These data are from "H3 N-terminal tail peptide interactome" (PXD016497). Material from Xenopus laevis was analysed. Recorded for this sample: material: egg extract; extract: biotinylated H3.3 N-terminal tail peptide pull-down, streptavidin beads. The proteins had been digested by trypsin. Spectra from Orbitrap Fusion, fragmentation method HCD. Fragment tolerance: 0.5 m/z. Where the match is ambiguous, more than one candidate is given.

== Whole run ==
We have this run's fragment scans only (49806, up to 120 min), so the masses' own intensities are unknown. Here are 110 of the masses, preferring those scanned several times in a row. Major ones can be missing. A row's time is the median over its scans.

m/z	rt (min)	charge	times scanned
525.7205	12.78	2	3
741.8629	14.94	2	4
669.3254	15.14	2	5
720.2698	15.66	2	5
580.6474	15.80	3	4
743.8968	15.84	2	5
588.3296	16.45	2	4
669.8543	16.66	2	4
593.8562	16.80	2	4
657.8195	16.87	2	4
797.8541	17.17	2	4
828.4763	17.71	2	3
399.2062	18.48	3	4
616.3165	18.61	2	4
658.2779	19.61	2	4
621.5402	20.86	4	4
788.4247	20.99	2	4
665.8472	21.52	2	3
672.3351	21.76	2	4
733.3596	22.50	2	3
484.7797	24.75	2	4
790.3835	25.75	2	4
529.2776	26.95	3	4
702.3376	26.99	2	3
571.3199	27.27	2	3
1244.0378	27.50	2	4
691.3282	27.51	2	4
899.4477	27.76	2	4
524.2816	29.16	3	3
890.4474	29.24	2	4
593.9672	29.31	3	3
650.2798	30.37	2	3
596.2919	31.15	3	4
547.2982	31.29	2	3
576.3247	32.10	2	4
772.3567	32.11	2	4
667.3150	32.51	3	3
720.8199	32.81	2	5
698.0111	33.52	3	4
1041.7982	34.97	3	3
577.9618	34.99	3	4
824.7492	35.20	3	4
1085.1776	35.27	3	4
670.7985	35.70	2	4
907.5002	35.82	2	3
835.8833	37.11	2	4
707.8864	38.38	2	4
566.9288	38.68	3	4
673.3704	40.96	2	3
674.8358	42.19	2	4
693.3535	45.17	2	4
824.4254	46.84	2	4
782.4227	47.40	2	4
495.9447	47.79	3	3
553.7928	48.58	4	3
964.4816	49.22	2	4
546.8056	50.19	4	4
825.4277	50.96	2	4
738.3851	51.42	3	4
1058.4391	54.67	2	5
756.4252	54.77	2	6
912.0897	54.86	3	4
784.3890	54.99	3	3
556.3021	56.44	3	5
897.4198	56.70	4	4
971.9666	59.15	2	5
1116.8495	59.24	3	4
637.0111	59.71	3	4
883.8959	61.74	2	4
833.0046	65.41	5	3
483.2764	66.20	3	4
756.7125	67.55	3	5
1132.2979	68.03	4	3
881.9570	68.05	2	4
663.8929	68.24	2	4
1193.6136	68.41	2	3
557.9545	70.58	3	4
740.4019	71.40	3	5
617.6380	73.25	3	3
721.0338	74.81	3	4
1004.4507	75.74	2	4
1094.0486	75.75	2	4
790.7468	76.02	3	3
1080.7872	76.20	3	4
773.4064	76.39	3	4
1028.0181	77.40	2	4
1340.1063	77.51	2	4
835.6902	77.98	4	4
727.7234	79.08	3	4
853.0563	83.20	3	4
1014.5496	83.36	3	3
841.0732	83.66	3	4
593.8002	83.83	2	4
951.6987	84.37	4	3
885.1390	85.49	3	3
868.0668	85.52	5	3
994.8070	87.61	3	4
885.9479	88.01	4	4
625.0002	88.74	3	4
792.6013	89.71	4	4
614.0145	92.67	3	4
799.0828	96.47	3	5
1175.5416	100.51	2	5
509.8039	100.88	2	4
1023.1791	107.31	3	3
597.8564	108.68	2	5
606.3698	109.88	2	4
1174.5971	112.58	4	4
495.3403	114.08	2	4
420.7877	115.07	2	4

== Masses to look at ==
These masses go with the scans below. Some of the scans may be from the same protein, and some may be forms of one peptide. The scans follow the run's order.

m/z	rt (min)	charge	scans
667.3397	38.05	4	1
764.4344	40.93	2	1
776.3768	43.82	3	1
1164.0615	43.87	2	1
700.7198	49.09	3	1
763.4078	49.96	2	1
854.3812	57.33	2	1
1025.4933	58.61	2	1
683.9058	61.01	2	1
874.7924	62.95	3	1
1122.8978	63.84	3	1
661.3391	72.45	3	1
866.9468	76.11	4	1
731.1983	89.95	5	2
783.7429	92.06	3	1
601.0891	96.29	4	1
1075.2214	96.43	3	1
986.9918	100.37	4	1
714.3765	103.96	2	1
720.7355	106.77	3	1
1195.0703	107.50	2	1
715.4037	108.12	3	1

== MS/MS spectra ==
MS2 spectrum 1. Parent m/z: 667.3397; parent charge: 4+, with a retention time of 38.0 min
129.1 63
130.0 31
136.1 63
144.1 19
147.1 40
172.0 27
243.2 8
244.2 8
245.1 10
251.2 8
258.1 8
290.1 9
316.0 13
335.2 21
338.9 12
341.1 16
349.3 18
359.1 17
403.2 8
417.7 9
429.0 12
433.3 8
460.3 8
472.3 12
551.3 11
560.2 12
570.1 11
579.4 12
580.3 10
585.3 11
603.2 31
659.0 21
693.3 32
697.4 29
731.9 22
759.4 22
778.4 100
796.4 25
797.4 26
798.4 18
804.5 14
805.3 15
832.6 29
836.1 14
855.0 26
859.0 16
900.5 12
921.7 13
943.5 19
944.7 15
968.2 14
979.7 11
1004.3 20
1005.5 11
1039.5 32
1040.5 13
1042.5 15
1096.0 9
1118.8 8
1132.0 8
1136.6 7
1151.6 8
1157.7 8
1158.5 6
Leading candidate: unknown

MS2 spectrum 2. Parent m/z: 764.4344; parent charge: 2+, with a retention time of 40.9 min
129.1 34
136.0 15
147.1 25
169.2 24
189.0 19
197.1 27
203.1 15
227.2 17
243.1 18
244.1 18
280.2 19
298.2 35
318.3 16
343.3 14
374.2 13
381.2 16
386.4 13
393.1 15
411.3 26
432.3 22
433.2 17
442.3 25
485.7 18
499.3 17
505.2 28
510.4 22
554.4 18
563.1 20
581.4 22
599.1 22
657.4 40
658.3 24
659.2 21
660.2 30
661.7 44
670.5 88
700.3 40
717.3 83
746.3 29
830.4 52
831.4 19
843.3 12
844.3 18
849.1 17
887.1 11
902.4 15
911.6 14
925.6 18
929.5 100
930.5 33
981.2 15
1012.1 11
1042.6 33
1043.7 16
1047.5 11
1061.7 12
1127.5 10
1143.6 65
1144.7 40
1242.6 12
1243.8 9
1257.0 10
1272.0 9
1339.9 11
Leading candidate: STPVTIVLPDTKEK
How sure: 0.99
Interpreted peaks:
mz,ion
129.1,y1-H2O
147.1,y1
189.0,b2
505.2,y4
599.1,b6
670.5,y12^2+
700.3,y6-NH3
717.3,y6
830.4,y7
831.4,y7 isotope
929.5,y8
930.5,y8 isotope
1042.6,y9
1043.7,y9 isotope
1143.6,y10
1144.7,y10 isotope
1242.6,y11
1243.8,y11 isotope

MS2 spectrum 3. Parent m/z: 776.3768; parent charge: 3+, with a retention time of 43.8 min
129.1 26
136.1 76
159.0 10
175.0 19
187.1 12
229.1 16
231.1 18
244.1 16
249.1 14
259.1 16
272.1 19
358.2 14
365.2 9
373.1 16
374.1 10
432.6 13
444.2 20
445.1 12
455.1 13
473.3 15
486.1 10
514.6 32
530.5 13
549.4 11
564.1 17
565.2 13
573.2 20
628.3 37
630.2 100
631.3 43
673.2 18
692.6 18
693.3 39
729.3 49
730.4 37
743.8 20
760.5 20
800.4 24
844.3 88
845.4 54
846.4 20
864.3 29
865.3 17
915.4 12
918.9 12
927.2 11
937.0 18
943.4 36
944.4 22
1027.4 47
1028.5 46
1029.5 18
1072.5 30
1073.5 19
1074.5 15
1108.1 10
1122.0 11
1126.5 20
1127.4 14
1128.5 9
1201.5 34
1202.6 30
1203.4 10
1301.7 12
Leading candidate: KHPDADSLYVEEVDVGEATPR
How sure: 0.99
Interpreted peaks:
mz,ion
136.1,Y immonium
175.0,y1
187.1,y3^2+
249.1,b2-NH3
272.1,y2
365.2,y7^2+
373.1,y3
432.6,b8^2+
444.2,y4
514.6,b9^2+
549.4,b5
564.1,b10^2+
573.2,y5
628.3,b11^2+
630.2,y6
631.3,y6 isotope
693.3,b12^2+
729.3,y7
844.3,y8
845.4,y8 isotope
864.3,b8
865.3,b8 isotope
943.4,y9
944.4,y9 isotope
1027.4,b9
1072.5,y10
1073.5,y10 isotope
1126.5,b10
1127.4,b10 isotope
1201.5,y11
1202.6,y11 isotope

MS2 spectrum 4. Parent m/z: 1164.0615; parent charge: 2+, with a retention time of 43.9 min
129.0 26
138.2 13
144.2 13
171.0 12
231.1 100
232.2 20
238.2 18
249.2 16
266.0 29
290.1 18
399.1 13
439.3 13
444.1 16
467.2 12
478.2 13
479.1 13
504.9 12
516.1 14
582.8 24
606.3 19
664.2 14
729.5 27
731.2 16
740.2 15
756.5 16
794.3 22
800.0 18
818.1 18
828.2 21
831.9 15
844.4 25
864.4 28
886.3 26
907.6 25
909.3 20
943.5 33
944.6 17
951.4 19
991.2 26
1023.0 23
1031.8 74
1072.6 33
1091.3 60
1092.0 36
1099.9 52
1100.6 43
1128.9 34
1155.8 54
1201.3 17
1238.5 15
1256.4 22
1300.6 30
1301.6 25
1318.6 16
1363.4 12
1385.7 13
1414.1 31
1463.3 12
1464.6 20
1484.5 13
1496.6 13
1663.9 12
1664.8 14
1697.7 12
The same neutral mass as scan 3, in a different charge state and at about the same time. The peaks in common include that scan's b8, y7, y8, y9 and y10.
Leading candidate: KHPDADSLYVEEVDVGEATPR
How sure: 0.99
Interpreted peaks:
mz,ion
238.2,a2
249.2,b2-NH3
266.0,b2
478.2,b4
664.2,b6
729.5,y7
800.0,b14^2+
844.4,y8
864.4,b8
943.5,y9
944.6,y9 isotope
1031.8,y19^2+
1072.6,y10
1099.9,y20^2+
1238.5,b11-NH3
1300.6,y12
1301.6,y12 isotope
1663.9,y15
1664.8,y15 isotope
1697.7,b15

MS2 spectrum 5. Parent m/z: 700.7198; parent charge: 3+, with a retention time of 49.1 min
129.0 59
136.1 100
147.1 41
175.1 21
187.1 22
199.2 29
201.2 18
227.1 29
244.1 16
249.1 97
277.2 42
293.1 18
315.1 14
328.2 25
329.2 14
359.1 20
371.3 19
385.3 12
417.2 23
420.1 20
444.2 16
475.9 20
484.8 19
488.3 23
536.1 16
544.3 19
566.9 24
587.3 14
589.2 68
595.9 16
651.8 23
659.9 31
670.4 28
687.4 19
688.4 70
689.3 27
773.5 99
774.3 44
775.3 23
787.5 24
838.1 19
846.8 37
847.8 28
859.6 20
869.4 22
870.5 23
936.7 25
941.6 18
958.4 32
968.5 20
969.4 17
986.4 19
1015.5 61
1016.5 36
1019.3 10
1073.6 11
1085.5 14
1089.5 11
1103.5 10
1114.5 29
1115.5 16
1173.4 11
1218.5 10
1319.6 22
Leading candidate: QKYPELQVVGGNVVTAAQAK
How sure: 0.99
Interpreted peaks:
mz,ion
129.0,y1-H2O or b2^2+
136.1,Y immonium
147.1,y1
328.2,y3-H2O
417.2,y4
420.1,b3
444.2,b7^2+
488.3,y5
589.2,y6
670.4,y7-H2O
688.4,y7
689.3,y7 isotope
787.5,y8
870.5,b7-NH3
958.4,y10
968.5,b19-H2O^2+ or b8-H2O
986.4,b8
1015.5,y11
1016.5,y11 isotope
1085.5,b9
1114.5,y12
1115.5,y12 isotope

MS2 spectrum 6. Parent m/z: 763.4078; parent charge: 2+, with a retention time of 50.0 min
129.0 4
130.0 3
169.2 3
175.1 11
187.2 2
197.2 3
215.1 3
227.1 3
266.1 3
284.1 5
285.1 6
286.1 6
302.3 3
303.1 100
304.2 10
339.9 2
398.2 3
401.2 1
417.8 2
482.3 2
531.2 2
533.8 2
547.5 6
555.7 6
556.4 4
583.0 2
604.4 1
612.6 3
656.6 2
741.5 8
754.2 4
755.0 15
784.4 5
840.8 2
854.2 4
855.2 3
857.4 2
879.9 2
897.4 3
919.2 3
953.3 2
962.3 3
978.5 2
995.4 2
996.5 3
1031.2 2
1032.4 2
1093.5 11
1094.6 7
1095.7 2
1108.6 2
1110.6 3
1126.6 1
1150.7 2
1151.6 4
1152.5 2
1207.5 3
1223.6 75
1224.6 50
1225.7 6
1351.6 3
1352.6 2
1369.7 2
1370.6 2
Leading candidate: [Acetyl]-ATSNPVLNRLDQR
How sure: 0.99
Interpreted peaks:
mz,ion
175.1,y1
187.2,a2
215.1,b2
284.1,b3-H2O
285.1,y2-H2O
303.1,y2
398.2,b4-H2O
531.2,y4
555.7,y9^2+
784.4,y6-NH3
897.4,y7-NH3
978.5,b9-NH3
996.5,y8-NH3
1093.5,y9-NH3
1094.6,y9-NH3 isotope
1108.6,b10
1110.6,y9
1207.5,y10-NH3
1223.6,b11
1351.6,b12
1352.6,b12 isotope

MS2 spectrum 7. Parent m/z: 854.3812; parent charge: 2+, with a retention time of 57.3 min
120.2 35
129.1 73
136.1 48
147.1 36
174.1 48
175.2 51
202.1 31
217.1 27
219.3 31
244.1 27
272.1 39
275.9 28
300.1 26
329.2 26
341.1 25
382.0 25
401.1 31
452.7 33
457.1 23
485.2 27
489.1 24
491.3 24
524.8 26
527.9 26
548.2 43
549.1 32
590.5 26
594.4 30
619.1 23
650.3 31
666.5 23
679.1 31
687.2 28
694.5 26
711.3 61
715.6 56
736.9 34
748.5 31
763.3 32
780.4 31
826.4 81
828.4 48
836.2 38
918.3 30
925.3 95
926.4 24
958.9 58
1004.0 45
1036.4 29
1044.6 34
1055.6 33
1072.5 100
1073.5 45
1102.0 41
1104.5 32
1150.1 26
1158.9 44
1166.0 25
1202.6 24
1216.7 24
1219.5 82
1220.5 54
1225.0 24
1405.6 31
Leading candidate: NSTDAFFVDYGNTEK
How sure: 0.99
Interpreted peaks:
mz,ion
120.2,F immonium
129.1,y1-H2O
136.1,Y immonium
147.1,y1
174.1,a2
202.1,b2
401.1,b4-NH3
489.1,b5
491.3,y4
527.9,y9-H2O^2+
548.2,y5
619.1,b6-NH3
694.5,y12-H2O^2+
711.3,y6
826.4,y7
925.3,y8
926.4,y8 isotope
1072.5,y9
1073.5,y9 isotope
1202.6,y10-NH3
1219.5,y10
1220.5,y10 isotope
1405.6,y12

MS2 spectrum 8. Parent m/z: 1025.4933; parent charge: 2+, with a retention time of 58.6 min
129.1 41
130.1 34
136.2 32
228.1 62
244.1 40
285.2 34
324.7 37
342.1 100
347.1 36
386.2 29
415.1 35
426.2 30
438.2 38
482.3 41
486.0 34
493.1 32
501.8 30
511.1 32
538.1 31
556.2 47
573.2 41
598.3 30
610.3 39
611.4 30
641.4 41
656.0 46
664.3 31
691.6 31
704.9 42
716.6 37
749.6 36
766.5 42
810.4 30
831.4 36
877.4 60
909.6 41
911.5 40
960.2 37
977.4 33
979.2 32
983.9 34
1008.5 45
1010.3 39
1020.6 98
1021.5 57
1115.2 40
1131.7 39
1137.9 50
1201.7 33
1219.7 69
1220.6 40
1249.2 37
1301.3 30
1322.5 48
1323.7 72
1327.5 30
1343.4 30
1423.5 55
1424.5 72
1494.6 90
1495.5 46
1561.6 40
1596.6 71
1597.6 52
Leading candidate: GGINLTATCAQSELDNDTVK
How sure: 0.90
Interpreted peaks:
mz,ion
129.1,y1-H2O
228.1,b3
342.1,b4
347.1,y3
438.2,b5-NH3
556.2,b6
610.3,b7-NH3 or y11^2+
831.4,b9
1020.6,y9
1021.5,y9 isotope
1219.7,y11
1220.6,y11 isotope
1322.5,y12
1423.5,y13
1494.6,y14
1495.5,y14 isotope

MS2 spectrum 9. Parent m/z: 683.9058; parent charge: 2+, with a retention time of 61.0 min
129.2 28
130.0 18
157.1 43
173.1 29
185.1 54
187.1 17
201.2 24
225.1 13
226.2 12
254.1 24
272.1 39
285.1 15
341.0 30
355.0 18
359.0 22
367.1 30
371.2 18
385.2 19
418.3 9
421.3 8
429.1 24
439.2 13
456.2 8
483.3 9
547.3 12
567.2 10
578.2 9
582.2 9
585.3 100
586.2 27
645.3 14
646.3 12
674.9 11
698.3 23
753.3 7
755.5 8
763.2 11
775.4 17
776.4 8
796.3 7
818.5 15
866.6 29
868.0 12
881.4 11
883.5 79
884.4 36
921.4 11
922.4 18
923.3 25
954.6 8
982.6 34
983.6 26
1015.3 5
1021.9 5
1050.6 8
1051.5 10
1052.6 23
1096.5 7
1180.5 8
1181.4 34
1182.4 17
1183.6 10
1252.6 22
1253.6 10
Leading candidate: ALSLVGQLPGANVK
How sure: 0.90
Interpreted peaks:
mz,ion
157.1,a2
185.1,b2
254.1,b3-H2O
272.1,b3
367.1,b4-H2O
385.2,b4
456.2,a5
585.3,y6
586.2,y6 isotope
674.9,parent-H2O^2+
698.3,y7
883.5,y9
884.4,y9 isotope
982.6,y10
983.6,y10 isotope

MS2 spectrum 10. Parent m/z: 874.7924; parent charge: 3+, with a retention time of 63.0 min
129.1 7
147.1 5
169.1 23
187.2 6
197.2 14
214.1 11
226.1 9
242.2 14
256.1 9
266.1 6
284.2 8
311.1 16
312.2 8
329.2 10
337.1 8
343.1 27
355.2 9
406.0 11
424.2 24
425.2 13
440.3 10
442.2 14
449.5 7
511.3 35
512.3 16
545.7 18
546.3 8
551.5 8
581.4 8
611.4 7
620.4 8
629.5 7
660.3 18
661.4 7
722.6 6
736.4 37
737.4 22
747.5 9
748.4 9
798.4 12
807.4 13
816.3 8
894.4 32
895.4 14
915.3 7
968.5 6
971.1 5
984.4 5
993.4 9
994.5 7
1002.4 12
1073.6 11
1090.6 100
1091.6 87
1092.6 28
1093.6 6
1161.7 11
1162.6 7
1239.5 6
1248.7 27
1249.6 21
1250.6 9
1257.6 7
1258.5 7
Leading candidate: QISIPTSTSADSSVSAPVSAPQPAPVK
How sure: 0.99
Interpreted peaks:
mz,ion
129.1,y1-H2O
147.1,y1
214.1,a2
242.2,b2
256.1,y5^2+
311.1,b3-H2O
329.2,b3
343.1,y3
424.2,b4-H2O
442.2,b4
511.3,y5
512.3,y5 isotope
545.7,y11^2+
581.4,y12^2+
736.4,y7
737.4,y7 isotope
807.4,y8
894.4,y9
895.4,y9 isotope
915.3,b9
968.5,b10-H2O
993.4,y10
994.5,y10 isotope
1090.6,y11
1091.6,y11 isotope
1161.7,y12
1162.6,y12 isotope
1248.7,y13
1249.6,y13 isotope
1257.6,b13-H2O

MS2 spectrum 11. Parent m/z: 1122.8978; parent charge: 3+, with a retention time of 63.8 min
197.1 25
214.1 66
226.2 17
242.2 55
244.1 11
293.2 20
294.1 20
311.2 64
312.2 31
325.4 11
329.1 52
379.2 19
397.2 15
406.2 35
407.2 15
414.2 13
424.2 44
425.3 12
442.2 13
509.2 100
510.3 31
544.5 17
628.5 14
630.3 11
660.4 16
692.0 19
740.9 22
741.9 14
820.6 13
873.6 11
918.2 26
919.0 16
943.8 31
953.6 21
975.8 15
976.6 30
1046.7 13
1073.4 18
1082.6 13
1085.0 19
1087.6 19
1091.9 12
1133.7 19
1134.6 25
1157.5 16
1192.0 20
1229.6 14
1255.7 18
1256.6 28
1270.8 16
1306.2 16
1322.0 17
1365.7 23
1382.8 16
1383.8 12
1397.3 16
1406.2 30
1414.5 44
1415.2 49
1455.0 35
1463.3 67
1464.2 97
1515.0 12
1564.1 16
Compared with scan 10, the neutral mass is about 744.32 Da heavier. The peaks in common include scan 10's b2, b3 and b4. Moved by the same mass, divided by the ion's charge: scan 10's y3 to 1087.6 (y10 here), y5 to 1255.7 (y12 here), y5^2+ to 628.5 (y12^2+ here), y11^2+ to 918.2 (y18^2+ here), y12^2+ to 953.6 (y19^2+ here).
Leading candidate: QISIPTSTSADSSVSAPVSAPQPAPVKSS[Phospho]PPAPK
How sure: 0.75
Could also be: QISIPTSTSADSSVSAPVSAPQPAPVKS[Phospho]SPPAPK (0.15)
Interpreted peaks, assuming the first:
mz,ion
214.1,a2
226.2,y2-H2O
242.2,b2
244.1,y2
329.1,b3
397.2,y8-H3PO4^2+
414.2,a4
424.2,b4-H2O
425.3,b4-H2O isotope
442.2,b4
509.2,y5
510.3,y5 isotope
544.5,y10^2+
628.5,y12^2+
740.9,y14^2+
820.6,y17-H3PO4^2+
918.2,y18^2+
943.8,b20^2+ or y29^3+
953.6,y19^2+
975.8,y30^3+
1046.7,y21^2+
1073.4,a11
1087.6,y10
1133.7,y23^2+
1229.6,b26-H2O^2+
1255.7,y12
1365.7,y29-H3PO4^2+ or y13-H2O
1382.8,y14-H3PO4
1415.2,y29^2+
1463.3,y30^2+

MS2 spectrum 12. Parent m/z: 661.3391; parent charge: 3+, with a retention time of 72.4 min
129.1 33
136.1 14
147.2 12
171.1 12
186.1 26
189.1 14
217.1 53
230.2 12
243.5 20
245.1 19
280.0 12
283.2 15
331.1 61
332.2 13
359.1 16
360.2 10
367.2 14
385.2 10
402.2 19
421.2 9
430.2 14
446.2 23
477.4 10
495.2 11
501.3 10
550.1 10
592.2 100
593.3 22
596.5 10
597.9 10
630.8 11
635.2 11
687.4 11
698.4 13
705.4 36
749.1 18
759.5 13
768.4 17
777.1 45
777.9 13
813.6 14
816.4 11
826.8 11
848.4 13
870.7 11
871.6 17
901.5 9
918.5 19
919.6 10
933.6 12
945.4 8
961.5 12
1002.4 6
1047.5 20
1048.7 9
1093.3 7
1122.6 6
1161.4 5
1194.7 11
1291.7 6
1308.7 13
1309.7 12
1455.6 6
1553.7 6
Leading candidate: TDNVPFNFENVLPGKYK
How sure: 0.99
Interpreted peaks:
mz,ion
129.1,y1-H2O
136.1,Y immonium
147.2,y1
189.1,a2
217.1,b2
331.1,b3
402.2,a4
421.2,y3-NH3
430.2,b4
495.2,y4
592.2,y5
593.3,y5 isotope
597.9,y10^2+
705.4,y6
777.1,y13^2+
826.8,y14^2+
901.5,y8-NH3
918.5,y8 or b16^2+
1047.5,y9
1048.7,y9 isotope
1161.4,b10-NH3
1194.7,y10
1291.7,y11-NH3
1308.7,y11
1309.7,y11 isotope
1455.6,y12

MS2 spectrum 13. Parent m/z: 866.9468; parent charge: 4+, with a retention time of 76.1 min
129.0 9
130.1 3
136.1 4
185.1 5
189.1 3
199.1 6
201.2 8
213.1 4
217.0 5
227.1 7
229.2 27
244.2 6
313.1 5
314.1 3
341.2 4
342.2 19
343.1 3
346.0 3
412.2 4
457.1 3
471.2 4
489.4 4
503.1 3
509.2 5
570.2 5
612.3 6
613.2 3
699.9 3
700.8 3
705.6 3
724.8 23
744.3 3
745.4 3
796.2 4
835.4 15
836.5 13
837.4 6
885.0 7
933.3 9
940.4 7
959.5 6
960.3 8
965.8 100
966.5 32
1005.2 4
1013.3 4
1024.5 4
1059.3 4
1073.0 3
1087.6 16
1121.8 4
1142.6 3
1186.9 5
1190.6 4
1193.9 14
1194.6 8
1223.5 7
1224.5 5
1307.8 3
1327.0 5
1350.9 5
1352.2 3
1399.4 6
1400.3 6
Leading candidate: VEILDPPSGAVPGDRITFQ[Deamidated]TFPGEPDKELNPK
How sure: 0.55
Could also be: VEILDPPSGAVPGDRITFQTFPGEPDKELNPK picked at isotope +1 (0.15)
Interpreted peaks, assuming the first:
mz,ion
129.0,y1-H2O
201.2,a2
229.2,b2
244.2,y2
341.2,y3-NH3
342.2,b3
471.2,y4
570.2,b5
612.3,y11^2+
933.3,b18^2+
940.4,y8
960.3,y27-NH3^3+ or y27-H2O^3+
965.8,y27^3+
1121.8,b21^2+
1193.9,y21^2+
1223.5,y11
1224.5,y11 isotope
1307.8,y24^2+

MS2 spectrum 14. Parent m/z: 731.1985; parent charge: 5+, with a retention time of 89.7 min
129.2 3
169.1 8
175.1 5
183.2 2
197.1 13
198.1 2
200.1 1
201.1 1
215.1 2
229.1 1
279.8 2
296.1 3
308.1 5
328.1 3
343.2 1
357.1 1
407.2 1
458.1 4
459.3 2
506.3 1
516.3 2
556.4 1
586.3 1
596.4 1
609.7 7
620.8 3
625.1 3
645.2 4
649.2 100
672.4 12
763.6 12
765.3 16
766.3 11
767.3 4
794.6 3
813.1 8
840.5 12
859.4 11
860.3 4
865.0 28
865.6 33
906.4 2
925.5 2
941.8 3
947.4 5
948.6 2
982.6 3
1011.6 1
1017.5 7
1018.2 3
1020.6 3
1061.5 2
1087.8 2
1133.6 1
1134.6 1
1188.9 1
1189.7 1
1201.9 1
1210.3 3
Leading candidate: SLSPTYIELM[Oxidation]RPVSELIRPRSKPAEVREPER
How sure: 0.50
Interpreted peaks:
mz,ion
175.1,y1
183.2,b2-H2O
649.2,b6

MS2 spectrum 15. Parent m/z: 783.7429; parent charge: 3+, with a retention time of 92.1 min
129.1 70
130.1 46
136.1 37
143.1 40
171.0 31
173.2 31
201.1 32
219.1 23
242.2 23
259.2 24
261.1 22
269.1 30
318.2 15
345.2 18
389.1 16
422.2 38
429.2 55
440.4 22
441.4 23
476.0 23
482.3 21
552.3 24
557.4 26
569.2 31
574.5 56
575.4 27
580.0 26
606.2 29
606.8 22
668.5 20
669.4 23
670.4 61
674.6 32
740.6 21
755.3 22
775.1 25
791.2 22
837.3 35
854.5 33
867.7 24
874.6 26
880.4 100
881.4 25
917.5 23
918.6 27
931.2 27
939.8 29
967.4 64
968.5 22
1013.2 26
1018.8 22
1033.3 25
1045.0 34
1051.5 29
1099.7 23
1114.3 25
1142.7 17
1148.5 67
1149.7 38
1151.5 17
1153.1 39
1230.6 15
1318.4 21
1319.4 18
Leading candidate: GLEEKLPSLFSPGNPDVFFQK
How sure: 0.99
Interpreted peaks:
mz,ion
129.1,y1-H2O
143.1,a2
171.0,b2
422.2,y3
429.2,b4
552.3,y4-NH3
557.4,b5
569.2,y4
574.5,y10^2+
669.4,b13-H2O^2+
670.4,b6
775.1,b15-H2O^2+
854.5,b8
880.4,y7
881.4,y7 isotope
967.4,b9
968.5,b9 isotope
1051.5,y9
1148.5,y10
1149.7,y10 isotope

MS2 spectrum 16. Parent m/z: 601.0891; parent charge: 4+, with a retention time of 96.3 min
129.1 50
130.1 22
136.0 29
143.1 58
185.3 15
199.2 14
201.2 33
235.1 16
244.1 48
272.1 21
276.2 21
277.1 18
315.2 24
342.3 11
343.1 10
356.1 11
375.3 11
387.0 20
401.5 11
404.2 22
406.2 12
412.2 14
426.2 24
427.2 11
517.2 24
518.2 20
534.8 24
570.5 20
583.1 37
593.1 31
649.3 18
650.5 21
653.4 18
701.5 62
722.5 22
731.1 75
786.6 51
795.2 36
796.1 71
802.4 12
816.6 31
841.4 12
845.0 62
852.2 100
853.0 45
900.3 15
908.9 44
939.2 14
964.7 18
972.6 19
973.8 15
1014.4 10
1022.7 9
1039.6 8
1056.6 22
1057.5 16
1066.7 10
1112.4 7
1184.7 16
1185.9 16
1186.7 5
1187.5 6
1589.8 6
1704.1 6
Leading candidate: AAEADQIIEYLKQQVALLKEK
How sure: 0.99
Interpreted peaks:
mz,ion
129.1,y1-H2O
136.0,Y immonium
143.1,b2
244.1,a3
272.1,b3
276.2,y2
315.2,a4
404.2,y3
517.2,y4
593.1,y10^2+
649.3,y11^2+
701.5,y6
731.1,y12^2+
786.6,y13-H2O^2+
795.2,y13^2+
852.2,y14^2+
908.9,y15^2+
972.6,y16^2+
1039.6,y9-NH3
1056.6,y9
1057.5,y9 isotope
1184.7,y10
1589.8,y13

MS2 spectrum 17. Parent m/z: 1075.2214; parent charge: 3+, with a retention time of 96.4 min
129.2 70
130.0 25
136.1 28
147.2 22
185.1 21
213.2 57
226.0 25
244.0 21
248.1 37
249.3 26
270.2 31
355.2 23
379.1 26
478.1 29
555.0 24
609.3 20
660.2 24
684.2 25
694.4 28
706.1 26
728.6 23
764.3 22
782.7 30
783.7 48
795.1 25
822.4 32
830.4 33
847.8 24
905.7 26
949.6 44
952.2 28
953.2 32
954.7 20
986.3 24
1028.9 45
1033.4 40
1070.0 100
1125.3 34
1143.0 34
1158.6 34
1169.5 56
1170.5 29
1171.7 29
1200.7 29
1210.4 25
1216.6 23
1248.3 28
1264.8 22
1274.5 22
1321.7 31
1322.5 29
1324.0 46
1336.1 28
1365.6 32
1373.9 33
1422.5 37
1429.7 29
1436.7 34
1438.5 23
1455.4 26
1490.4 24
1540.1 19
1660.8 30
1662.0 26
Leading candidate: LVGIVTSRDIDFLTEKDYSTYLSEVMTK
How sure: 0.99
Interpreted peaks:
mz,ion
129.2,y1-H2O
136.1,Y immonium
147.2,y1
185.1,a2
213.2,b2
248.1,y2
270.2,b3
379.1,y3
478.1,y4
694.4,y6
830.4,b15^2+
847.8,y14^2+
949.6,b25^3+
952.2,b17^2+
954.7,y16^2+
1033.4,b18^2+
1158.6,y10
1321.7,y11
1373.9,b24^2+
1429.7,b13
1436.7,y12

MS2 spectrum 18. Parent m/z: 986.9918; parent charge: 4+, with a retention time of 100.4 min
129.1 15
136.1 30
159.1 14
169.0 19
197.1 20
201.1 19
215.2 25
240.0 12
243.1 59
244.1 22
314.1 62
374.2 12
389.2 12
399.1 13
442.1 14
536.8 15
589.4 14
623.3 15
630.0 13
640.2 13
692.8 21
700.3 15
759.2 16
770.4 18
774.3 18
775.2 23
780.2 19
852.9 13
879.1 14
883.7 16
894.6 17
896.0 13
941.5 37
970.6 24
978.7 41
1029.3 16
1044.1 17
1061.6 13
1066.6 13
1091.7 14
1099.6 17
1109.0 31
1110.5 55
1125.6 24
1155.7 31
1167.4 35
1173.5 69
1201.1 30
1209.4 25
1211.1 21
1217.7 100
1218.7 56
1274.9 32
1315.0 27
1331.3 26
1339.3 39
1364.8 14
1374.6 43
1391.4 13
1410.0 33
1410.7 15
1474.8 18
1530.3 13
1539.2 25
Leading candidate: LEALPVSSAEEAAEITDN[Deamidated]TDVELMRTEYLLHEVQK
How sure: 0.70
Could also be: LEALPVSSAEEAAEITDNTDVELMR[Deamidated]TEYLLHEVQK (0.05)
Interpreted peaks, assuming the first:
mz,ion
129.1,y1-H2O
136.1,Y immonium
215.2,a2
243.1,b2
314.1,b3
374.2,y3
623.3,b6 or y5-NH3
640.2,y5
1110.5,y18^2+
1167.4,y19^2+
1173.5,y31^3+
1274.9,y21^2+
1339.3,y22^2+
1374.6,y23^2+
1410.0,y24^2+
1474.8,y25^2+
1530.3,y26-H2O^2+
1539.2,y26^2+

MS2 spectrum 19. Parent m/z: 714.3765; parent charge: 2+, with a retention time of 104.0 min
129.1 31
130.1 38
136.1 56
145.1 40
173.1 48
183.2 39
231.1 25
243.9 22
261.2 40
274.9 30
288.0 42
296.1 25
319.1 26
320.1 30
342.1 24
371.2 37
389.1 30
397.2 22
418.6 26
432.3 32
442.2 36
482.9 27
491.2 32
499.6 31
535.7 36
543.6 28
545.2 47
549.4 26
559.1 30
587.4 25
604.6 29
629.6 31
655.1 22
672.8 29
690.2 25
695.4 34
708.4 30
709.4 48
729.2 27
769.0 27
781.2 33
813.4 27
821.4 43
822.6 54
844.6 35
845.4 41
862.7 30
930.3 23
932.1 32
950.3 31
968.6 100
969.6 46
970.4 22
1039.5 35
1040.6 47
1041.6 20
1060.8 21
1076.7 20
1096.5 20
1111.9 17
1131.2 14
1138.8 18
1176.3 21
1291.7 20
Leading candidate: DGDTAFLYLLTAK
How sure: 0.99
Interpreted peaks:
mz,ion
129.1,y1-H2O
136.1,Y immonium
145.1,a2
173.1,b2
288.0,b3
319.1,y3
389.1,b4
432.3,y4
442.2,b5-H2O
545.2,y5
708.4,y6
821.4,y7
968.6,y8
969.6,y8 isotope
1039.5,y9

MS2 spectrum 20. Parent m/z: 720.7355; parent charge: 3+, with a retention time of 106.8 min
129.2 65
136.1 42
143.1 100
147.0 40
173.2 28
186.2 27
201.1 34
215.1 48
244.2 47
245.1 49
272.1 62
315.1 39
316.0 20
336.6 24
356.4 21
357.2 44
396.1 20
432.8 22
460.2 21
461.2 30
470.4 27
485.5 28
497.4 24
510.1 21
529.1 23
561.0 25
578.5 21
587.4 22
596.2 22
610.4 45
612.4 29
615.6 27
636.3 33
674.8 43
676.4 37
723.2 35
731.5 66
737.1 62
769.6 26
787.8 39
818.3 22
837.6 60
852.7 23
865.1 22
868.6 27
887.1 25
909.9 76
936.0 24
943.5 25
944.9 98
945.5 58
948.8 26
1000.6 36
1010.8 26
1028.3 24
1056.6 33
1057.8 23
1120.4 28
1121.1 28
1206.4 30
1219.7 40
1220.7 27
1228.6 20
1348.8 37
Leading candidate: AAEADQIIEYLKQQVSLLK
How sure: 0.99
Interpreted peaks:
mz,ion
129.2,y1-H2O
136.1,Y immonium
143.1,b2
147.0,y1
244.2,a3
272.1,b3
460.2,y4
529.1,y9^2+
610.4,y10^2+
674.8,y11^2+
731.5,y12^2+
787.8,y13^2+
909.9,y15^2+
943.5,y8
944.9,y16^2+
1056.6,y9
1219.7,y10
1220.7,y10 isotope
1348.8,y11

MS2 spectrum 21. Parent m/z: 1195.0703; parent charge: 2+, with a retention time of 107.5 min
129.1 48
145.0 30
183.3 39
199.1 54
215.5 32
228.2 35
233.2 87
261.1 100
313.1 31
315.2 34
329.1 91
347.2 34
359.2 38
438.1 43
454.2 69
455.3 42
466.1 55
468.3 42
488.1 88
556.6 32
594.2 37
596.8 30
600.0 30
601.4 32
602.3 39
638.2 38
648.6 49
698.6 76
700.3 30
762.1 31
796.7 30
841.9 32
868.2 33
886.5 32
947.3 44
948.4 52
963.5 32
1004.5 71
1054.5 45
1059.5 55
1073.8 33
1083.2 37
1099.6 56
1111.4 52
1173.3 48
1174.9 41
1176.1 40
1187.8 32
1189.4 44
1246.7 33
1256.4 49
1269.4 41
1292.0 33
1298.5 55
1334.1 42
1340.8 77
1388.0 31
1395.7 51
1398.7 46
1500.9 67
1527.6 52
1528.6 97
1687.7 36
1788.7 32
Leading candidate: LFIGGLNFETNEDCLEQAFTK
How sure: 0.90
Interpreted peaks:
mz,ion
129.1,y1-H2O
233.2,a2
261.1,b2
466.1,y4
488.1,b5
594.2,y5
601.4,b6
700.3,y12^2+
1054.5,y9
1398.7,y12
1527.6,y13
1788.7,y15

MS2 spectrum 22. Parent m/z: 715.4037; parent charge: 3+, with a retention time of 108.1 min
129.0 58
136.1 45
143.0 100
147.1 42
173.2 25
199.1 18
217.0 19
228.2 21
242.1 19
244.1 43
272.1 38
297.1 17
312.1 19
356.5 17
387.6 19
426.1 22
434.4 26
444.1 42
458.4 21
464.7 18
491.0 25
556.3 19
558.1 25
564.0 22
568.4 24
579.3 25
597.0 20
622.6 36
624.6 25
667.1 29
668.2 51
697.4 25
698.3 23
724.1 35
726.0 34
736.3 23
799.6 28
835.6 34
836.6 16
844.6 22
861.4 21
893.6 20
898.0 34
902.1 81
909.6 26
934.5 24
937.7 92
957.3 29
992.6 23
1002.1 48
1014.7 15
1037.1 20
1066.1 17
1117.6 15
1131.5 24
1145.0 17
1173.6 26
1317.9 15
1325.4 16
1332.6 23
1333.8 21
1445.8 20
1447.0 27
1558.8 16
Relative to scan 16, the neutral mass is about 257.14 Da lighter. Recurring here: scan 16's b2 and b3. Shifted by that mass: scan 16's y3 to 147.1 (y1 here), y6 to 444.1 (y4 here), y9 to 799.6 (y7 here).
Leading candidate: AAEADQIIEYLKQQVALLK
How sure: 0.99
Interpreted peaks:
mz,ion
129.0,y1-H2O
136.1,Y immonium
143.0,b2
147.1,y1
242.1,y2-H2O
244.1,a3
272.1,b3
444.1,y4
667.1,y11^2+
668.2,y17^3+
799.6,y7
909.6,y8-H2O
934.5,b17-NH3^2+ or b17-H2O^2+
992.6,y17-H2O^2+
1037.1,y18^2+
1445.8,y12
1558.8,y13

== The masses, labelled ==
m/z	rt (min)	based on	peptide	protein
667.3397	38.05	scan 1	unknown	-
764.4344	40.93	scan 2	STPVTIVLPDTKEK	eftud2.S
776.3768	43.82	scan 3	KHPDADSLYVEEVDVGEATPR	aimp1.S
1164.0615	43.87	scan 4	KHPDADSLYVEEVDVGEATPR	aimp1.S
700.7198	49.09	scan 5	QKYPELQVVGGNVVTAAQAK	impdh1.L
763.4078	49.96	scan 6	[Acetyl]-ATSNPVLNRLDQR	aimp1.S
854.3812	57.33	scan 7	NSTDAFFVDYGNTEK	tdrd6.L
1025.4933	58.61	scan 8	GGINLTATCAQSELDNDTVK	drg1
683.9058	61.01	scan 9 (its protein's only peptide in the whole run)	ALSLVGQLPGANVK	cpvl.L (rests on one peptide)
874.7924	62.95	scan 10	QISIPTSTSADSSVSAPVSAPQPAPVK	aimp1.S
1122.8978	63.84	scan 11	QISIPTSTSADSSVSAPVSAPQPAPVKSS[Phospho]PPAPK (site uncertain)	aimp1.S
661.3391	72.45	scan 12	TDNVPFNFENVLPGKYK	Prealbumin-like fold domain-containing protein (A0A974H1M4)
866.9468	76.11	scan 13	VEILDPPSGAVPGDRITFQ[Deamidated]TFPGEPDKELNPK (uncertain)	a variant or close relative of aimp1.S, if the peptide is right
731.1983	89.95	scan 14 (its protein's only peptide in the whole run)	SLSPTYIELM[Oxidation]RPVSELIRPRSKPAEVREPER (only a guess)	Titin (A0A8J1LRF8), if the peptide is right (rests on one peptide)
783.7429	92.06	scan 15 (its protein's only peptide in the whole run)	GLEEKLPSLFSPGNPDVFFQK	Conserved oligomeric Golgi complex subunit 2 (A0A974HH98) (rests on one peptide)
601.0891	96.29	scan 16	AAEADQIIEYLKQQVALLKEK	aimp1.S
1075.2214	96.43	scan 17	LVGIVTSRDIDFLTEKDYSTYLSEVMTK	impdh1.L
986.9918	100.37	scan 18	LEALPVSSAEEAAEITDN[Deamidated]TDVELMRTEYLLHEVQK (uncertain)	tdrd6.L, if the peptide is right
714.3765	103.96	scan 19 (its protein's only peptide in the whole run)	DGDTAFLYLLTAK	RanBP-type and C3HC4-type zinc finger-containing protein 1 (A0A8J1L4Y5) (rests on one peptide)
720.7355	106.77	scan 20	AAEADQIIEYLKQQVSLLK	a variant or close relative of aimp1.S
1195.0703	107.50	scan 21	LFIGGLNFETNEDCLEQAFTK	cirbp-a
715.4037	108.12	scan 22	AAEADQIIEYLKQQVALLK	aimp1.S

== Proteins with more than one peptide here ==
- Scans 3, 4, 6, 10, 11, 16, 20 and 22: 7 peptides of Aminoacyl tRNA synthetase complex-interacting multifunctional protein 1 S homeolog isoform X1 (aimp1.S, A0A8J0TR51) or of its close relatives. Scan 13 may belong here too.
- Scans 5 and 17: 2 peptides of Inosine-5'-monophosphate dehydrogenase (impdh1.L, A0A8J1MIL3). These scans cover residues 250-277 and 388-407 of its 641 residues.